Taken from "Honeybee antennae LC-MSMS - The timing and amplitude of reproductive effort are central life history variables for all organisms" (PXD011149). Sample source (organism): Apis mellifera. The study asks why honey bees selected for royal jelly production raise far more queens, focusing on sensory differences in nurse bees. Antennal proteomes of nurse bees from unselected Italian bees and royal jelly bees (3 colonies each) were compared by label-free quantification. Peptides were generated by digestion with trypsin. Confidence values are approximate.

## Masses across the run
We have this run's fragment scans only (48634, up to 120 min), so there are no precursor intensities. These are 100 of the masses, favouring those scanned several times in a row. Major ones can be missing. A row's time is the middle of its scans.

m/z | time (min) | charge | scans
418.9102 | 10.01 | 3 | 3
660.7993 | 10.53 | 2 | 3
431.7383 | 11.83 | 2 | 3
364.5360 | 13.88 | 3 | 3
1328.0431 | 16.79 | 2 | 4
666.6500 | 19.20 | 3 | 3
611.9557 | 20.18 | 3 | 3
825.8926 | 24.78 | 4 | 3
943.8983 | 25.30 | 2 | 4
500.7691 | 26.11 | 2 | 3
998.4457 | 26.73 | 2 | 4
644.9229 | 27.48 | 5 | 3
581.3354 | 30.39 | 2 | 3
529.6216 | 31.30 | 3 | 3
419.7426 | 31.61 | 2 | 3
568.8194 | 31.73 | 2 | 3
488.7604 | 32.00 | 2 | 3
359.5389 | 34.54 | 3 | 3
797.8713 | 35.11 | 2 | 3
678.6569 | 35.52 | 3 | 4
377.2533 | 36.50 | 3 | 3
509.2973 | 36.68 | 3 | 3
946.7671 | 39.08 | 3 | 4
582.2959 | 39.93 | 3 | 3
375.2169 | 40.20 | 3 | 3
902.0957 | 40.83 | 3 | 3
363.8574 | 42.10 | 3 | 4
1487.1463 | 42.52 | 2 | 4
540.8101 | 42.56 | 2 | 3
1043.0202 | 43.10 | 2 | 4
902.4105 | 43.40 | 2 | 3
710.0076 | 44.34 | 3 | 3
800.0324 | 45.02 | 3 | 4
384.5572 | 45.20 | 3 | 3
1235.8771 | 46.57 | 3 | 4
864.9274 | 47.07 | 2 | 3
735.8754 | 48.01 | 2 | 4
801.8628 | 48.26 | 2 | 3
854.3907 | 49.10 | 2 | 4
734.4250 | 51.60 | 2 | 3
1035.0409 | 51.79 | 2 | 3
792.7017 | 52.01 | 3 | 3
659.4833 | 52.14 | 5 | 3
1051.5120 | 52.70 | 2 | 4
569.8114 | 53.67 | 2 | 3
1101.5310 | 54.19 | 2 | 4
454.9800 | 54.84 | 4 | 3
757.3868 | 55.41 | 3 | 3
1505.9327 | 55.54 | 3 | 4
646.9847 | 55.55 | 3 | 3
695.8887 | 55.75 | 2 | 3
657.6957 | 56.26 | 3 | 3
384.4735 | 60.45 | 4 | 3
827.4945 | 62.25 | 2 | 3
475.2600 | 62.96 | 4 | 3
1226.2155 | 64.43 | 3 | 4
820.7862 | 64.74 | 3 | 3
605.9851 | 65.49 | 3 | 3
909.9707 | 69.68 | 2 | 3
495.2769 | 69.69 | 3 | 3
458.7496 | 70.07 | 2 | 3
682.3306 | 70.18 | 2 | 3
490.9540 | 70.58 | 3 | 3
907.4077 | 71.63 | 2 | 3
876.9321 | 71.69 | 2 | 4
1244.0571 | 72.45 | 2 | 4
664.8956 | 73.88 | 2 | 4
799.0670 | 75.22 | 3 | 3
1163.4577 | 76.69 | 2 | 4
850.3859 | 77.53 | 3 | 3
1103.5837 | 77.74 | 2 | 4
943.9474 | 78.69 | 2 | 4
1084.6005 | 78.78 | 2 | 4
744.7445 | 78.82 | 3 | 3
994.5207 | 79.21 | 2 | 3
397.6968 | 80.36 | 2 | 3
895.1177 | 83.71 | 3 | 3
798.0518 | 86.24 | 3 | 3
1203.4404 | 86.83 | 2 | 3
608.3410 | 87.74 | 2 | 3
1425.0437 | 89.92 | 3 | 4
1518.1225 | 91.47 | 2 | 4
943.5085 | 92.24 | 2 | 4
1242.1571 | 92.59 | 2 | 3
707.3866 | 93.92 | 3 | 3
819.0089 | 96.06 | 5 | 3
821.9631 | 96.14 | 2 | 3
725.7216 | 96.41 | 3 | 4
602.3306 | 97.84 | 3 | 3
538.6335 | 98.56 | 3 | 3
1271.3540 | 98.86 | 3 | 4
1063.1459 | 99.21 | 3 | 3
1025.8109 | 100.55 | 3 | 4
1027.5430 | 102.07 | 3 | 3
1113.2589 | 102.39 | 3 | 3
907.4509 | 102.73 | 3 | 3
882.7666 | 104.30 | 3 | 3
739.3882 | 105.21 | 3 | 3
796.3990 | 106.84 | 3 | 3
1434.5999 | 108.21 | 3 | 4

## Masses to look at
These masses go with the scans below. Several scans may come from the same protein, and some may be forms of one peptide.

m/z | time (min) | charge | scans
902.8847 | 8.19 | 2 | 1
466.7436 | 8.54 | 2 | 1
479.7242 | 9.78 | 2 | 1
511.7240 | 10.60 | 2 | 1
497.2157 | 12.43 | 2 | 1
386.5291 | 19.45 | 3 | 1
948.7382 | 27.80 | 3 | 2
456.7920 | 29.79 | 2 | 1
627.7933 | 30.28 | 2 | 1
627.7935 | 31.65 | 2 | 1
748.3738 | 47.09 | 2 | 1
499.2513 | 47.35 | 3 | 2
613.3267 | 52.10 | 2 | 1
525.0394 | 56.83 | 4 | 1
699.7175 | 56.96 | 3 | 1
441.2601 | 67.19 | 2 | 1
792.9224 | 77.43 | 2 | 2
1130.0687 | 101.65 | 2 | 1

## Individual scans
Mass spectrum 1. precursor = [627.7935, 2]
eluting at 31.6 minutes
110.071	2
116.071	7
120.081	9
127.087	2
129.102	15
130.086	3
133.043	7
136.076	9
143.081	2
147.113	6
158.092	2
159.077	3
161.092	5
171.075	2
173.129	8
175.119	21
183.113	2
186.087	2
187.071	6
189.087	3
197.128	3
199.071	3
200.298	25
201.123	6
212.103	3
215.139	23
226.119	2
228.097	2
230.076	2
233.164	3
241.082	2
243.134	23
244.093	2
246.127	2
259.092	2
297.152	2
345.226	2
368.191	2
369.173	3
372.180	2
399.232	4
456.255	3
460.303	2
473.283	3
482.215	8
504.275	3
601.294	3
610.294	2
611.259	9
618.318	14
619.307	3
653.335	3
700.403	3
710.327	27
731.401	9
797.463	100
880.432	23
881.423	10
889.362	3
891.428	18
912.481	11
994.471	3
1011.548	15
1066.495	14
Proposed sequence: STGEGIVEFC[+57.0215]R
How sure: very strong
Ions assigned:
  120.081 F immonium
  133.043 C(cam) immonium
  158.092 y1-NH3
  161.092 a2
  171.075 b2-H2O
  175.119 y1
  189.087 b2
  228.097 b3-H2O
  244.093 internal GEG
  482.215 y3
  611.259 y4
  710.327 y5
  880.432 y7
  1066.495 y9

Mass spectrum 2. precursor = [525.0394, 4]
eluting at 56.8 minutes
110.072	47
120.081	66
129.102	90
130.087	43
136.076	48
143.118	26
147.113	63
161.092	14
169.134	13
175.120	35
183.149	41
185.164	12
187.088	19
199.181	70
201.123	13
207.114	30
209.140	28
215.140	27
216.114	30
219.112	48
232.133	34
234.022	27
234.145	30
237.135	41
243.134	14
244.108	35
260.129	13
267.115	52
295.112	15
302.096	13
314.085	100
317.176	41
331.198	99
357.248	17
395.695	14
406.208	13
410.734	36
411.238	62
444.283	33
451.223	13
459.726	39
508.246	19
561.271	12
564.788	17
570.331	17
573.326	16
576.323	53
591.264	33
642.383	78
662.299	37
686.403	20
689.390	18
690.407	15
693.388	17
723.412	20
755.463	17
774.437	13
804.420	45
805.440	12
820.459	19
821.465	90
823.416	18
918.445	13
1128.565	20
Proposed sequence: HVIDSHTQPIPSVLEIPSK
How sure: very strong
Ions assigned:
  110.072 H immonium
  129.102 y1-H2O
  130.087 y1-NH3
  147.113 y1
  209.140 a2
  234.145 y2
  237.135 b2
  331.198 y3
  395.695 b7^2
  444.283 y4
  459.726 b8^2
  508.246 b9^2
  564.788 b10^2
  573.326 y5
  686.403 y6
  918.445 b8
  1128.565 b10

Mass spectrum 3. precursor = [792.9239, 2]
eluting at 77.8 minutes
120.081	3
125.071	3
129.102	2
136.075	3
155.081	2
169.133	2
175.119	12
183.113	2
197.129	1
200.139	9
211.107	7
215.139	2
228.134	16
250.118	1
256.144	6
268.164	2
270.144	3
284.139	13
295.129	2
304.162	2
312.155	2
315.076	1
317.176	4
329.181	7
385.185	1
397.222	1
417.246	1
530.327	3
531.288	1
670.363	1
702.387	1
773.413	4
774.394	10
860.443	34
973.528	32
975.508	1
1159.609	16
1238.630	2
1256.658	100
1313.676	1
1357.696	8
Proposed sequence: NLTPWISNELLER
How sure: very strong
Ions assigned:
  175.119 y1
  197.129 internal LT-H2O
  200.139 a2
  211.107 b2-NH3
  215.139 internal LT
  228.134 b2
  256.144 internal PW-CO
  284.139 internal PW
  304.162 y2
  312.155 b3-NH3
  329.181 b3
  385.185 internal TPW
  397.222 internal PWI
  417.246 y3
  530.327 y4
  773.413 y6
  860.443 y7
  973.528 y8
  1159.609 y9
  1256.658 y10
  1357.696 y11

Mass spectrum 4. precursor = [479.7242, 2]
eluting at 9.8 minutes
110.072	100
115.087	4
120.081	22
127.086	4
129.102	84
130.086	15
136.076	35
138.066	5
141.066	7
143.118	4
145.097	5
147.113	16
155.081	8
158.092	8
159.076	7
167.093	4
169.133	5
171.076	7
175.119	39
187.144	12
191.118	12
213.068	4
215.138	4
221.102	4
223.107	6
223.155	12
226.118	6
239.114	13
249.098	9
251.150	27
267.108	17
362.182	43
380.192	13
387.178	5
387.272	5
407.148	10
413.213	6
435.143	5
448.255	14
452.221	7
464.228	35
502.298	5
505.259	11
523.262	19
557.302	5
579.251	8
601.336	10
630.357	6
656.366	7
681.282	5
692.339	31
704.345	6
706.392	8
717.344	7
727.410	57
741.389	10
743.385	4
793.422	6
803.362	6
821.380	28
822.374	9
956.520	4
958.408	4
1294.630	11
Proposed sequence: HELDGTMR
How sure: very strong
Ions assigned:
  110.072 H immonium
  158.092 y1-NH3
  175.119 y1
  239.114 a2
  249.098 b2-H2O
  267.108 b2
  362.182 b3-H2O
  380.192 b3
  464.228 y4
  579.251 y5
  692.339 y6
  803.362 y7-H2O
  821.380 y7

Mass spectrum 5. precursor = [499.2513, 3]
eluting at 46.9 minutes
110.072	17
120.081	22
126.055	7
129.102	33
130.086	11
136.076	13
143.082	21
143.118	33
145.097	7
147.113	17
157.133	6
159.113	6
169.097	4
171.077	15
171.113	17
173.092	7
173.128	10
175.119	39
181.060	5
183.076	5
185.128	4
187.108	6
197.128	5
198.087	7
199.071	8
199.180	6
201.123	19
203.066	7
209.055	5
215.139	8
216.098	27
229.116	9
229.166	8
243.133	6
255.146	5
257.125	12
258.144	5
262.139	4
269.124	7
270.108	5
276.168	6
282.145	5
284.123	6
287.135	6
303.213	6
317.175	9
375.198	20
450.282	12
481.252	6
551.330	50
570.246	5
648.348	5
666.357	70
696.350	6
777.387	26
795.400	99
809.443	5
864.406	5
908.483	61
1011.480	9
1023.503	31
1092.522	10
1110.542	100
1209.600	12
Proposed sequence: NTAVSDIEDTFKR
How sure: very strong
Ions assigned:
  120.081 F immonium
  143.118 internal AV-CO
  145.097 internal TA-CO
  159.113 internal VS-CO
  169.097 internal VS-H2O
  171.113 internal AV
  173.092 internal TA
  175.119 y1
  187.108 internal VS
  198.087 b2-H2O
  199.071 b2-NH3
  201.123 internal DI-CO
  203.066 internal SD
  215.139 internal IE-CO
  216.098 b2
  229.116 internal DI
  243.133 internal IE
  258.144 internal AVS
  269.124 b3-H2O
  270.108 b3-NH3
  276.168 y4^2
  287.135 b3
  303.213 y2
  450.282 y3
  551.330 y4
  570.246 b6-H2O
  648.348 y5-H2O
  666.357 y5
  777.387 y6-H2O
  795.400 y6
  908.483 y7
  1023.503 y8
  1092.522 y9-H2O
  1110.542 y9
  1209.600 y10

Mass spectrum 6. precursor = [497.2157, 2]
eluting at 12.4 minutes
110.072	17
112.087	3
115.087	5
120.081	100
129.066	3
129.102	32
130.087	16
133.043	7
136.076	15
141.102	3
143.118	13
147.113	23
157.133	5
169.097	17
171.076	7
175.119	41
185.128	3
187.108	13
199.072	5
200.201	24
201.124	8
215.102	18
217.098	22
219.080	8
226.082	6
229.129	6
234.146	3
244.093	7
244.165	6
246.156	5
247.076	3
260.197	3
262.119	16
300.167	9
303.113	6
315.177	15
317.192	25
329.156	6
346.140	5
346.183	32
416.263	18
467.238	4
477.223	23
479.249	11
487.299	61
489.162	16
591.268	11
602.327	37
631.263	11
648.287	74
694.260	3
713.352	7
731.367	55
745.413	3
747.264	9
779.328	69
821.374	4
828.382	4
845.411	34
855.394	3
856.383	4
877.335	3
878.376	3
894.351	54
Proposed sequence: VDMGNMGGGR
How sure: very strong
Ions assigned:
  112.087 R-NH3 immonium
  175.119 y1
  187.108 a2
  215.102 b2
  303.113 internal MGN
  329.156 y4-NH3
  346.140 b3
  346.183 y4
  477.223 y5
  591.268 y6
  631.263 y7-NH3
  648.287 y7
  779.328 y8
  877.335 y9-NH3
  894.351 y9

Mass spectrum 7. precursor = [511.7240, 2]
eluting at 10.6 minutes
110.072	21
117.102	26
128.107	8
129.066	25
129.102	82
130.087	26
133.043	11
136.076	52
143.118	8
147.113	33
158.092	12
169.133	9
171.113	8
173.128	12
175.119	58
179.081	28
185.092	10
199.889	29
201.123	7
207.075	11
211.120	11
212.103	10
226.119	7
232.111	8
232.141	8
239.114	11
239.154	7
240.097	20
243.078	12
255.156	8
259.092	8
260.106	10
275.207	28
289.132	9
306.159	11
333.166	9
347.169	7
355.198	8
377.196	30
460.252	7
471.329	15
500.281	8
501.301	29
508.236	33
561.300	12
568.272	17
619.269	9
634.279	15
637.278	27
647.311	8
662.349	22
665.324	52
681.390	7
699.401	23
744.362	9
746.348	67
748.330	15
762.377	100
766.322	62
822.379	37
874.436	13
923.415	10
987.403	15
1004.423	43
Proposed sequence: QQEEMAMR
How sure: very strong
Ions assigned:
  158.092 y1-NH3
  175.119 y1
  239.114 b2-H2O
  240.097 b2-NH3
  289.132 y2-NH3
  306.159 y2
  377.196 y3
  508.236 y4
  619.269 y5-H2O
  637.278 y5
  766.322 y6

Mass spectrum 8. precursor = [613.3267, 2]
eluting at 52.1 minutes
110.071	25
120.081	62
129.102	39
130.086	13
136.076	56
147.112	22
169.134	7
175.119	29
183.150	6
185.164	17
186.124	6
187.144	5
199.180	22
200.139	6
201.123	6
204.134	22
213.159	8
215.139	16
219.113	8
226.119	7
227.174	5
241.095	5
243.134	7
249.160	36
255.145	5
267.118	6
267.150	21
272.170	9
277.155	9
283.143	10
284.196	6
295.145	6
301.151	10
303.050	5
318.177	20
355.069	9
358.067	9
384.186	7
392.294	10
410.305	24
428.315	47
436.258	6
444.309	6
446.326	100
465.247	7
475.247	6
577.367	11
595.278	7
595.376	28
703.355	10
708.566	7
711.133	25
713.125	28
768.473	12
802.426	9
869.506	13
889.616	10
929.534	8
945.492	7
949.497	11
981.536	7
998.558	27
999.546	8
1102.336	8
Proposed sequence: LYFVDIEAQK
How sure: strong
Ions assigned:
  120.081 F immonium
  129.102 y1-H2O
  130.086 y1-NH3
  136.076 Y immonium
  147.112 y1
  249.160 a2
  277.155 b2
  475.247 y4
  703.355 y6
  802.426 y7
  949.497 y8

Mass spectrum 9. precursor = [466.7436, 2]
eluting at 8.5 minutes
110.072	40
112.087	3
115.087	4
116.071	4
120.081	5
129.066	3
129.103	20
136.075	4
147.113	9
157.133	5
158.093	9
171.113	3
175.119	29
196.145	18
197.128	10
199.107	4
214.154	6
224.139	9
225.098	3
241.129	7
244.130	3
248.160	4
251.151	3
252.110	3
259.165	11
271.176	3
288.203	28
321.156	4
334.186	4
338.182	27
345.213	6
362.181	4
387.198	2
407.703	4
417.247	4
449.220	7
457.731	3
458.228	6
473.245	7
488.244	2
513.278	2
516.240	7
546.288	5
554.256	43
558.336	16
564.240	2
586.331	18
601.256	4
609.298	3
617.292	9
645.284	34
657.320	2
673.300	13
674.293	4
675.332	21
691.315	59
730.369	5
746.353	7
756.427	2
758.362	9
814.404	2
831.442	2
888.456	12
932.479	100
Proposed sequence: TREEELR
How sure: strong
Ions assigned:
  112.087 R-NH3 immonium
  158.093 y1-NH3
  175.119 y1
  241.129 b2-NH3
  271.176 y2-NH3
  288.203 y2
  387.198 b3
  407.703 y6-NH3^2
  417.247 y3
  458.228 p-NH3^2
  488.244 a4
  516.240 b4
  546.288 y4
  617.292 a5
  645.284 b5
  657.320 y5-H2O
  675.332 y5
  730.369 a6
  758.362 b6
  814.404 y6-NH3
  932.479 p

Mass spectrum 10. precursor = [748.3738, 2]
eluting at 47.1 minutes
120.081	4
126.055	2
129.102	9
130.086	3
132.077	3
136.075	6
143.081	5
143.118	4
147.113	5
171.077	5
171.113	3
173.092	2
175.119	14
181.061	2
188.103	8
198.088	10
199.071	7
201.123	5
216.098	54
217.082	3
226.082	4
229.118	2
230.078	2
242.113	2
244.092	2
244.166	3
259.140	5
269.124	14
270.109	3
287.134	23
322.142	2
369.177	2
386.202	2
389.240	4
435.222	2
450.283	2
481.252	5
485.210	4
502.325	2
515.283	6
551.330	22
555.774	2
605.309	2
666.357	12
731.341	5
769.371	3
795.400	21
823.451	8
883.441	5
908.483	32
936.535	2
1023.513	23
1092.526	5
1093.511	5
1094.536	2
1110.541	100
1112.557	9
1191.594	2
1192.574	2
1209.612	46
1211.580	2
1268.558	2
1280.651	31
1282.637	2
The same neutral mass as scan 5, at another charge and at about the same time. The peaks in common include scan 5's y3, y4, y5, y6, y7, y8, y9 and y10.
Proposed sequence: NTAVSDIEDTFKR
How sure: very strong
Ions assigned:
  120.081 F immonium
  143.118 internal AV-CO
  171.113 internal AV
  173.092 internal TA
  175.119 y1
  188.103 a2
  198.088 b2-H2O
  199.071 b2-NH3
  201.123 internal DI-CO
  216.098 b2
  217.082 internal DT
  229.118 internal DI
  259.140 a3
  269.124 b3-H2O
  270.109 b3-NH3
  287.134 b3
  369.177 b4-NH3
  386.202 b4
  450.283 y3
  551.330 y4
  555.774 y9^2
  605.309 y10^2
  666.357 y5
  795.400 y6
  908.483 y7
  1023.513 y8
  1092.526 y9-H2O
  1093.511 y9-NH3
  1110.541 y9
  1191.594 y10-H2O
  1192.574 y10-NH3
  1209.612 y10
  1280.651 y11

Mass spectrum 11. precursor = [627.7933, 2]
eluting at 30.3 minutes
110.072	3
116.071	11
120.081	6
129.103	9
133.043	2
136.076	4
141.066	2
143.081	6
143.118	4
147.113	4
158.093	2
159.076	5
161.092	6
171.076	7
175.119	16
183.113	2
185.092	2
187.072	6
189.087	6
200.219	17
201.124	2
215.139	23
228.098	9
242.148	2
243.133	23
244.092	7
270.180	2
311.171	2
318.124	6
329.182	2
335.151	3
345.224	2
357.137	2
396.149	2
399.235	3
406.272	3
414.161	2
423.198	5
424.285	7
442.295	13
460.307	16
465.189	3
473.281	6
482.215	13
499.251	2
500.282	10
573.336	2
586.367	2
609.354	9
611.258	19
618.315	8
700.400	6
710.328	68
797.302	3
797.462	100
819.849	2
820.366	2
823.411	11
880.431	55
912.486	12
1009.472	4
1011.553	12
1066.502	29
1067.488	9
The same precursor as scan 1. Shared peaks include scan 1's b2, y1, y3, y4, y5, y7 and y9.
Proposed sequence: STGEGIVEFC[+57.0215]R
How sure: very strong
Ions assigned:
  120.081 F immonium
  133.043 C(cam) immonium
  141.066 internal TG-H2O
  158.093 y1-NH3
  159.076 internal TG
  161.092 a2
  171.076 b2-H2O
  175.119 y1
  187.072 internal GE
  189.087 b2
  228.098 b3-H2O
  244.092 internal GEG
  270.180 internal GIV
  318.124 y2-NH3
  335.151 y2
  357.137 b4-H2O
  414.161 b5-H2O
  465.189 y3-NH3
  482.215 y3
  611.258 y4
  710.328 y5
  823.411 y6
  880.431 y7
  1009.472 y8
  1066.502 y9

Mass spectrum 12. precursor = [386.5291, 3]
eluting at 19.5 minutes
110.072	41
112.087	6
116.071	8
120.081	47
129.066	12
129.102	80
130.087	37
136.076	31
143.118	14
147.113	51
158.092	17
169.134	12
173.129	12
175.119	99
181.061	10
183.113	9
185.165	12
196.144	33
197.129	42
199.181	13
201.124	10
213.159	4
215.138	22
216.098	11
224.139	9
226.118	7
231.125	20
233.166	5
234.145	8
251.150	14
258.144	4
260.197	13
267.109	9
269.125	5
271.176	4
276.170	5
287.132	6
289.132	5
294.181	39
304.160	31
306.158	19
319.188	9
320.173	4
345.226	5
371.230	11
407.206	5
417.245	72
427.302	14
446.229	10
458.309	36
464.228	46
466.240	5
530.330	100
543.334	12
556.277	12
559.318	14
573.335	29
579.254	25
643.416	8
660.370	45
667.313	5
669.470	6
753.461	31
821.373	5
Relative to scan 4, the neutral mass is about 199.13 Da heavier. Shared peaks include scan 4's y1, y4, y5 and y7. Moved by the same mass: that scan's b2 to 466.240 (b4 here).
Proposed sequence: AKHELDGTMR
How sure: very strong
Ions assigned:
  110.072 H immonium
  112.087 R-NH3 immonium
  158.092 y1-NH3
  175.119 y1
  183.113 b2-NH3
  289.132 y2-NH3
  306.158 y2
  319.188 b3-H2O
  320.173 b3-NH3
  407.206 y3
  464.228 y4
  466.240 b4
  579.254 y5
  821.373 y7

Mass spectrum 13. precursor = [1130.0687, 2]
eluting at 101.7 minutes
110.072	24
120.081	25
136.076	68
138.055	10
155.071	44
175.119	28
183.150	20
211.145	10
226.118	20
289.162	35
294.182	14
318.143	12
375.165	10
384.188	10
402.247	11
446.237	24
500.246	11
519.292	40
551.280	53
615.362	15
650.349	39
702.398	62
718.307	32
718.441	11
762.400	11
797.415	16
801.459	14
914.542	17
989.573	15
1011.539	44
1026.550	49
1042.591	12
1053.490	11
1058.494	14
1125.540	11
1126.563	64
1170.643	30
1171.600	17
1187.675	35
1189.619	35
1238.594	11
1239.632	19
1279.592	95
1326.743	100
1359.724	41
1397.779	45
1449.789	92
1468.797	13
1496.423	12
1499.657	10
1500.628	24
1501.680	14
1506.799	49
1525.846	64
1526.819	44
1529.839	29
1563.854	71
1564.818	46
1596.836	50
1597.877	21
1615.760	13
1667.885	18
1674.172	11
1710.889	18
Proposed sequence: VTSC[+57.0215]TFGGPLLDTLFVTTSSR
How sure: very strong
Ions assigned:
  120.081 F immonium
  175.119 y1
  551.280 y5
  650.349 y6
  797.415 y7
  1011.539 y9
  1126.563 y10
  1449.789 y13
  1506.799 y14
  1563.854 y15
  1710.889 y16

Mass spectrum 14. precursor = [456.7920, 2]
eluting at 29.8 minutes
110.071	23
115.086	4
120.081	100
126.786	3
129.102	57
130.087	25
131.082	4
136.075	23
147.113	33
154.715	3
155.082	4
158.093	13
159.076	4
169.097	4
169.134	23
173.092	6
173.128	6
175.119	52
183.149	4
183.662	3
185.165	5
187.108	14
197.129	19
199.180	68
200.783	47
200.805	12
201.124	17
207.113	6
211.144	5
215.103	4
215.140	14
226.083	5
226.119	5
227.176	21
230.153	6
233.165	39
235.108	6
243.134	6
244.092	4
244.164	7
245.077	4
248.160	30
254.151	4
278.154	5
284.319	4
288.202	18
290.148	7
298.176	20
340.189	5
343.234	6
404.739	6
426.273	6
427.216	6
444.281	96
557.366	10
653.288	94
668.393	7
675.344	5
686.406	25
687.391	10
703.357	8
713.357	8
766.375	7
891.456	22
Proposed sequence: LIELPVTK
How sure: very strong
Ions assigned:
  129.102 y1-H2O
  130.087 y1-NH3
  147.113 y1
  199.180 a2
  227.176 b2
  248.160 y2
  298.176 internal PVT
  340.189 internal ELP
  426.273 y4-H2O
  444.281 y4
  557.366 y5
  668.393 y6-H2O
  686.406 y6

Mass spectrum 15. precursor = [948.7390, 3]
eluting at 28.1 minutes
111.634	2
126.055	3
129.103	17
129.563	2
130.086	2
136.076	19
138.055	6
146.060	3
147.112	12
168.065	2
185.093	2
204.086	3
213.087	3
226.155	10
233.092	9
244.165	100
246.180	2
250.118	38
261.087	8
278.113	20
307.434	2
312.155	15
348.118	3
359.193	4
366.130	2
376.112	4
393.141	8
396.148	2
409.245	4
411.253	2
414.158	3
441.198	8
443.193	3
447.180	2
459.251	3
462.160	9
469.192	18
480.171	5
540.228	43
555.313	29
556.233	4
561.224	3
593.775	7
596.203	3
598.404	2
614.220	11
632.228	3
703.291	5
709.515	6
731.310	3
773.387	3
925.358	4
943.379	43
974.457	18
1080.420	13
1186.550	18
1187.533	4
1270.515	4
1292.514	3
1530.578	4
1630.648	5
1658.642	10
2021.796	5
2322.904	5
Proposed sequence: NYDSVSNSDRDGYGQPDGGSSMPVDPK
How sure: strong
Ions assigned:
  129.103 y1-H2O
  130.086 y1-NH3
  136.076 Y immonium
  147.112 y1
  185.093 internal PD-CO
  213.087 internal PD
  226.155 y2-H2O
  244.165 y2
  250.118 a2
  261.087 b2-NH3
  278.113 b2
  312.155 internal PVD
  348.118 internal YDS-H2O
  359.193 y3
  366.130 internal YDS
  376.112 b3-NH3
  393.141 b3
  443.193 internal MPVD
  462.160 b4-H2O
  480.171 b4
  555.313 y5
  561.224 b5-H2O
  593.775 y12^2
  773.387 y7
  974.457 y10
  1186.550 y12
  1292.514 b12-H2O

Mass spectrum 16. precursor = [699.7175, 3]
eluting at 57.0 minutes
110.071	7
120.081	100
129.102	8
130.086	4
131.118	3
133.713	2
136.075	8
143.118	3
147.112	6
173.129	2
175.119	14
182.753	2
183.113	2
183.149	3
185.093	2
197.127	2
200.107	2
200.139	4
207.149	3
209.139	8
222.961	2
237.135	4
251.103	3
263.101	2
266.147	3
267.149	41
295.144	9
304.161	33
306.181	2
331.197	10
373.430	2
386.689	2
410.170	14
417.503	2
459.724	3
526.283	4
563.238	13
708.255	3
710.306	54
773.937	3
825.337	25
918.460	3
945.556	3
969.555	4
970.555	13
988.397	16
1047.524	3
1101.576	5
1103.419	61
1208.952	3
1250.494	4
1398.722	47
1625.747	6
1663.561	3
Same neutral mass as scan 2, in a different charge state and at about the same time. Recurring here: scan 2's b2, b8, b8^2, y1 and y3.
Proposed sequence: HVIDSHTQPIPSVLEIPSK
How sure: strong
Ions assigned:
  110.071 H immonium
  129.102 y1-H2O
  130.086 y1-NH3
  147.112 y1
  209.139 a2
  237.135 b2
  331.197 y3
  386.689 b7-H2O^2
  459.724 b8^2
  918.460 b8
  969.555 y9
Probable second peptide in the scan: FFDYDFGSDER, charge 2, m/z 699.29; its peaks: y1 175.119, b2 295.144, y2 304.161, b3 410.170, y5 563.238, y6 710.306, y7 825.337, y8 988.397, y9 1103.419, y10 1250.494

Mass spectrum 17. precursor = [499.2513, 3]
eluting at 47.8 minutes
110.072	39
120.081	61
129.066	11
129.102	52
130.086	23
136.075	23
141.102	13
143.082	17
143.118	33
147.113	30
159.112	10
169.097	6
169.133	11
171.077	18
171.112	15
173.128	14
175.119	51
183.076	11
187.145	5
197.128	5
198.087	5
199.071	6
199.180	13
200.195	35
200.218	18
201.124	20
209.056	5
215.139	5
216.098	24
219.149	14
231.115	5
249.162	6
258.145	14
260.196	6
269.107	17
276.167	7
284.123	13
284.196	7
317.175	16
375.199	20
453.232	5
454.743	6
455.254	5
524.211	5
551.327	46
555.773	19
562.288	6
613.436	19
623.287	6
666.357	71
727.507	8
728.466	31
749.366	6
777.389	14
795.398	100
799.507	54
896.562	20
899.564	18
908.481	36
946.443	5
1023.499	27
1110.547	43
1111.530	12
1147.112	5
The same precursor as scan 5. The peaks in common include that scan's y1, y4, y4^2, y5, y6, y7, y8 and y9.
Proposed sequence: NTAVSDIEDTFKR
How sure: very strong
Ions assigned:
  120.081 F immonium
  143.118 internal AV-CO
  171.112 internal AV
  175.119 y1
  198.087 b2-H2O
  199.071 b2-NH3
  216.098 b2
  258.145 internal AVS
  276.167 y4^2
  454.743 y7^2
  551.327 y4
  555.773 y9^2
  666.357 y5
  777.389 y6-H2O
  795.398 y6
  908.481 y7
  1023.499 y8
  1110.547 y9

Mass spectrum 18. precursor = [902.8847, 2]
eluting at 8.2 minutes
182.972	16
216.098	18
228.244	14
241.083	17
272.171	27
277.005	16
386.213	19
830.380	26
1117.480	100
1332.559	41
Proposed sequence: QESQNTSAENSNENPR
How sure: strong
Ions assigned:
  216.098 internal SQ
  241.083 b2-NH3
  272.171 y2
  386.213 y3
  830.380 y7
  1117.480 y10
  1332.559 y12

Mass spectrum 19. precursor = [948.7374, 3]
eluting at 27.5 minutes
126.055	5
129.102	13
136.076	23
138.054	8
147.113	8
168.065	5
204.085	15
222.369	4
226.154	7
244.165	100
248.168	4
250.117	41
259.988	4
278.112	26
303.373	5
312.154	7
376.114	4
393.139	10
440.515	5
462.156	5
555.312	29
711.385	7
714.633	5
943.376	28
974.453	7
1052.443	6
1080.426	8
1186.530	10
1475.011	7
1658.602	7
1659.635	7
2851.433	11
Same precursor as scan 15. Shared peaks include that scan's b2, b3, y1, y2, y5, y10 and y12.
Proposed sequence: NYDSVSNSDRDGYGQPDGGSSMPVDPK
How sure: strong
Ions assigned:
  129.102 y1-H2O
  136.076 Y immonium
  147.113 y1
  226.154 y2-H2O
  244.165 y2
  250.117 a2
  278.112 b2
  312.154 internal PVD
  376.114 b3-NH3
  393.139 b3
  462.156 b4-H2O
  555.312 y5
  974.453 y10
  1186.530 y12

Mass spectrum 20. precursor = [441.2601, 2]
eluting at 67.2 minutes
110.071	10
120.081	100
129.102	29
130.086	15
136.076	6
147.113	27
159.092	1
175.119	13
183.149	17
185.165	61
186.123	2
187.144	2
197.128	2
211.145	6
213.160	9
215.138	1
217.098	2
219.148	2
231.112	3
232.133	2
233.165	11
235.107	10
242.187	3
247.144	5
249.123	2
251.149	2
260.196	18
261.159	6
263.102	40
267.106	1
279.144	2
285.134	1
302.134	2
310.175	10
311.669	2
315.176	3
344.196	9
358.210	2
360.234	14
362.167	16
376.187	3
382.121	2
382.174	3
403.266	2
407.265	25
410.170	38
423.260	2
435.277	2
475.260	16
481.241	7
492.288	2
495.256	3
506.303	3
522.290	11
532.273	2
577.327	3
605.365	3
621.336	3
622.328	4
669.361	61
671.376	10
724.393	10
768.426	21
Proposed sequence: IVFDFLK
How sure: very strong
Ions assigned:
  120.081 F immonium
  129.102 y1-H2O
  130.086 y1-NH3
  147.113 y1
  185.165 a2
  213.160 b2
  219.148 internal VF-CO
  233.165 internal FL-CO
  235.107 internal FD-CO
  242.187 y2-H2O
  247.144 internal VF
  260.196 y2
  261.159 internal FL
  263.102 internal FD
  360.234 b3
  376.187 internal DFL
  407.265 y3
  410.170 internal FDF
  475.260 b4
  522.290 y4
  622.328 b5
  669.361 y5
  768.426 y6

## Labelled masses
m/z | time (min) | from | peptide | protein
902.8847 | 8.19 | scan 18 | QESQNTSAENSNENPR | Hrp65 protein isoform X1 (A0A7M7M5V9)
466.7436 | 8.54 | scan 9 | TREEELR | Hrp65 protein isoform X1 (A0A7M7M5V9)
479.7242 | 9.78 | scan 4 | HELDGTMR | Hrp65 protein isoform X1 (A0A7M7M5V9)
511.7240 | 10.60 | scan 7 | QQEEMAMR | Hrp65 protein isoform X1 (A0A7M7M5V9)
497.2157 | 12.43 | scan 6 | VDMGNMGGGR | Hrp65 protein isoform X1 (A0A7M7M5V9)
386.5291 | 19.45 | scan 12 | AKHELDGTMR | Hrp65 protein isoform X1 (A0A7M7M5V9)
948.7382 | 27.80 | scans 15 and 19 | NYDSVSNSDRDGYGQPDGGSSMPVDPK | Hrp65 protein isoform X1 (A0A7M7M5V9)
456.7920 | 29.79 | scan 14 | LIELPVTK | Regucalcin (A0A7M7MM52)
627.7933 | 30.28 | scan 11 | STGEGIVEFC[+57.0215]R | Hrp65 protein isoform X1 (A0A7M7M5V9)
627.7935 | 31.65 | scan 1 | STGEGIVEFC[+57.0215]R | Hrp65 protein isoform X1 (A0A7M7M5V9)
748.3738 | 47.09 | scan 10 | NTAVSDIEDTFKR | V-type proton ATPase subunit F (A0A7M7RAE3)
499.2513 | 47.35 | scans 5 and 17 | NTAVSDIEDTFKR | V-type proton ATPase subunit F (A0A7M7RAE3)
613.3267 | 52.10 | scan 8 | LYFVDIEAQK | Regucalcin (A0A7M7MM52)
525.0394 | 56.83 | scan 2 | HVIDSHTQPIPSVLEIPSK | V-type proton ATPase subunit F (A0A7M7RAE3)
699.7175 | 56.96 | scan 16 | HVIDSHTQPIPSVLEIPSK | V-type proton ATPase subunit F (A0A7M7RAE3)
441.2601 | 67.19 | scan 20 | IVFDFLK | Regucalcin (A0A7M7MM52)
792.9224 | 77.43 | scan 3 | NLTPWISNELLER | Hrp65 protein isoform X1 (A0A7M7M5V9)
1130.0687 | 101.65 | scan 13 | VTSC[+57.0215]TFGGPLLDTLFVTTSSR | Regucalcin (A0A7M7MM52)

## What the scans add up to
- Scans 1, 3, 4, 6, 7, 9, 11, 12, 15, 18 and 19: 9 peptides of Hrp65 protein isoform X1 (726178, A0A7M7M5V9). These scans cover residues 11-26, 201-210, 230-242, 263-273, 419-425, 428-435, 479-505 and 534-543 of its 571 residues.
- Scans 2, 5, 10, 16 and 17: 2 peptides of V-type proton ATPase subunit F (552476, A0A7M7RAE3). These scans cover residues 46-58 and 80-98 of its 123 residues.
- Scans 8, 13, 14 and 20: 4 peptides of Regucalcin (LOC413627, A0A7M7MM52). These scans cover residues 57-66, 275-303 and 540-546 of its 654 residues.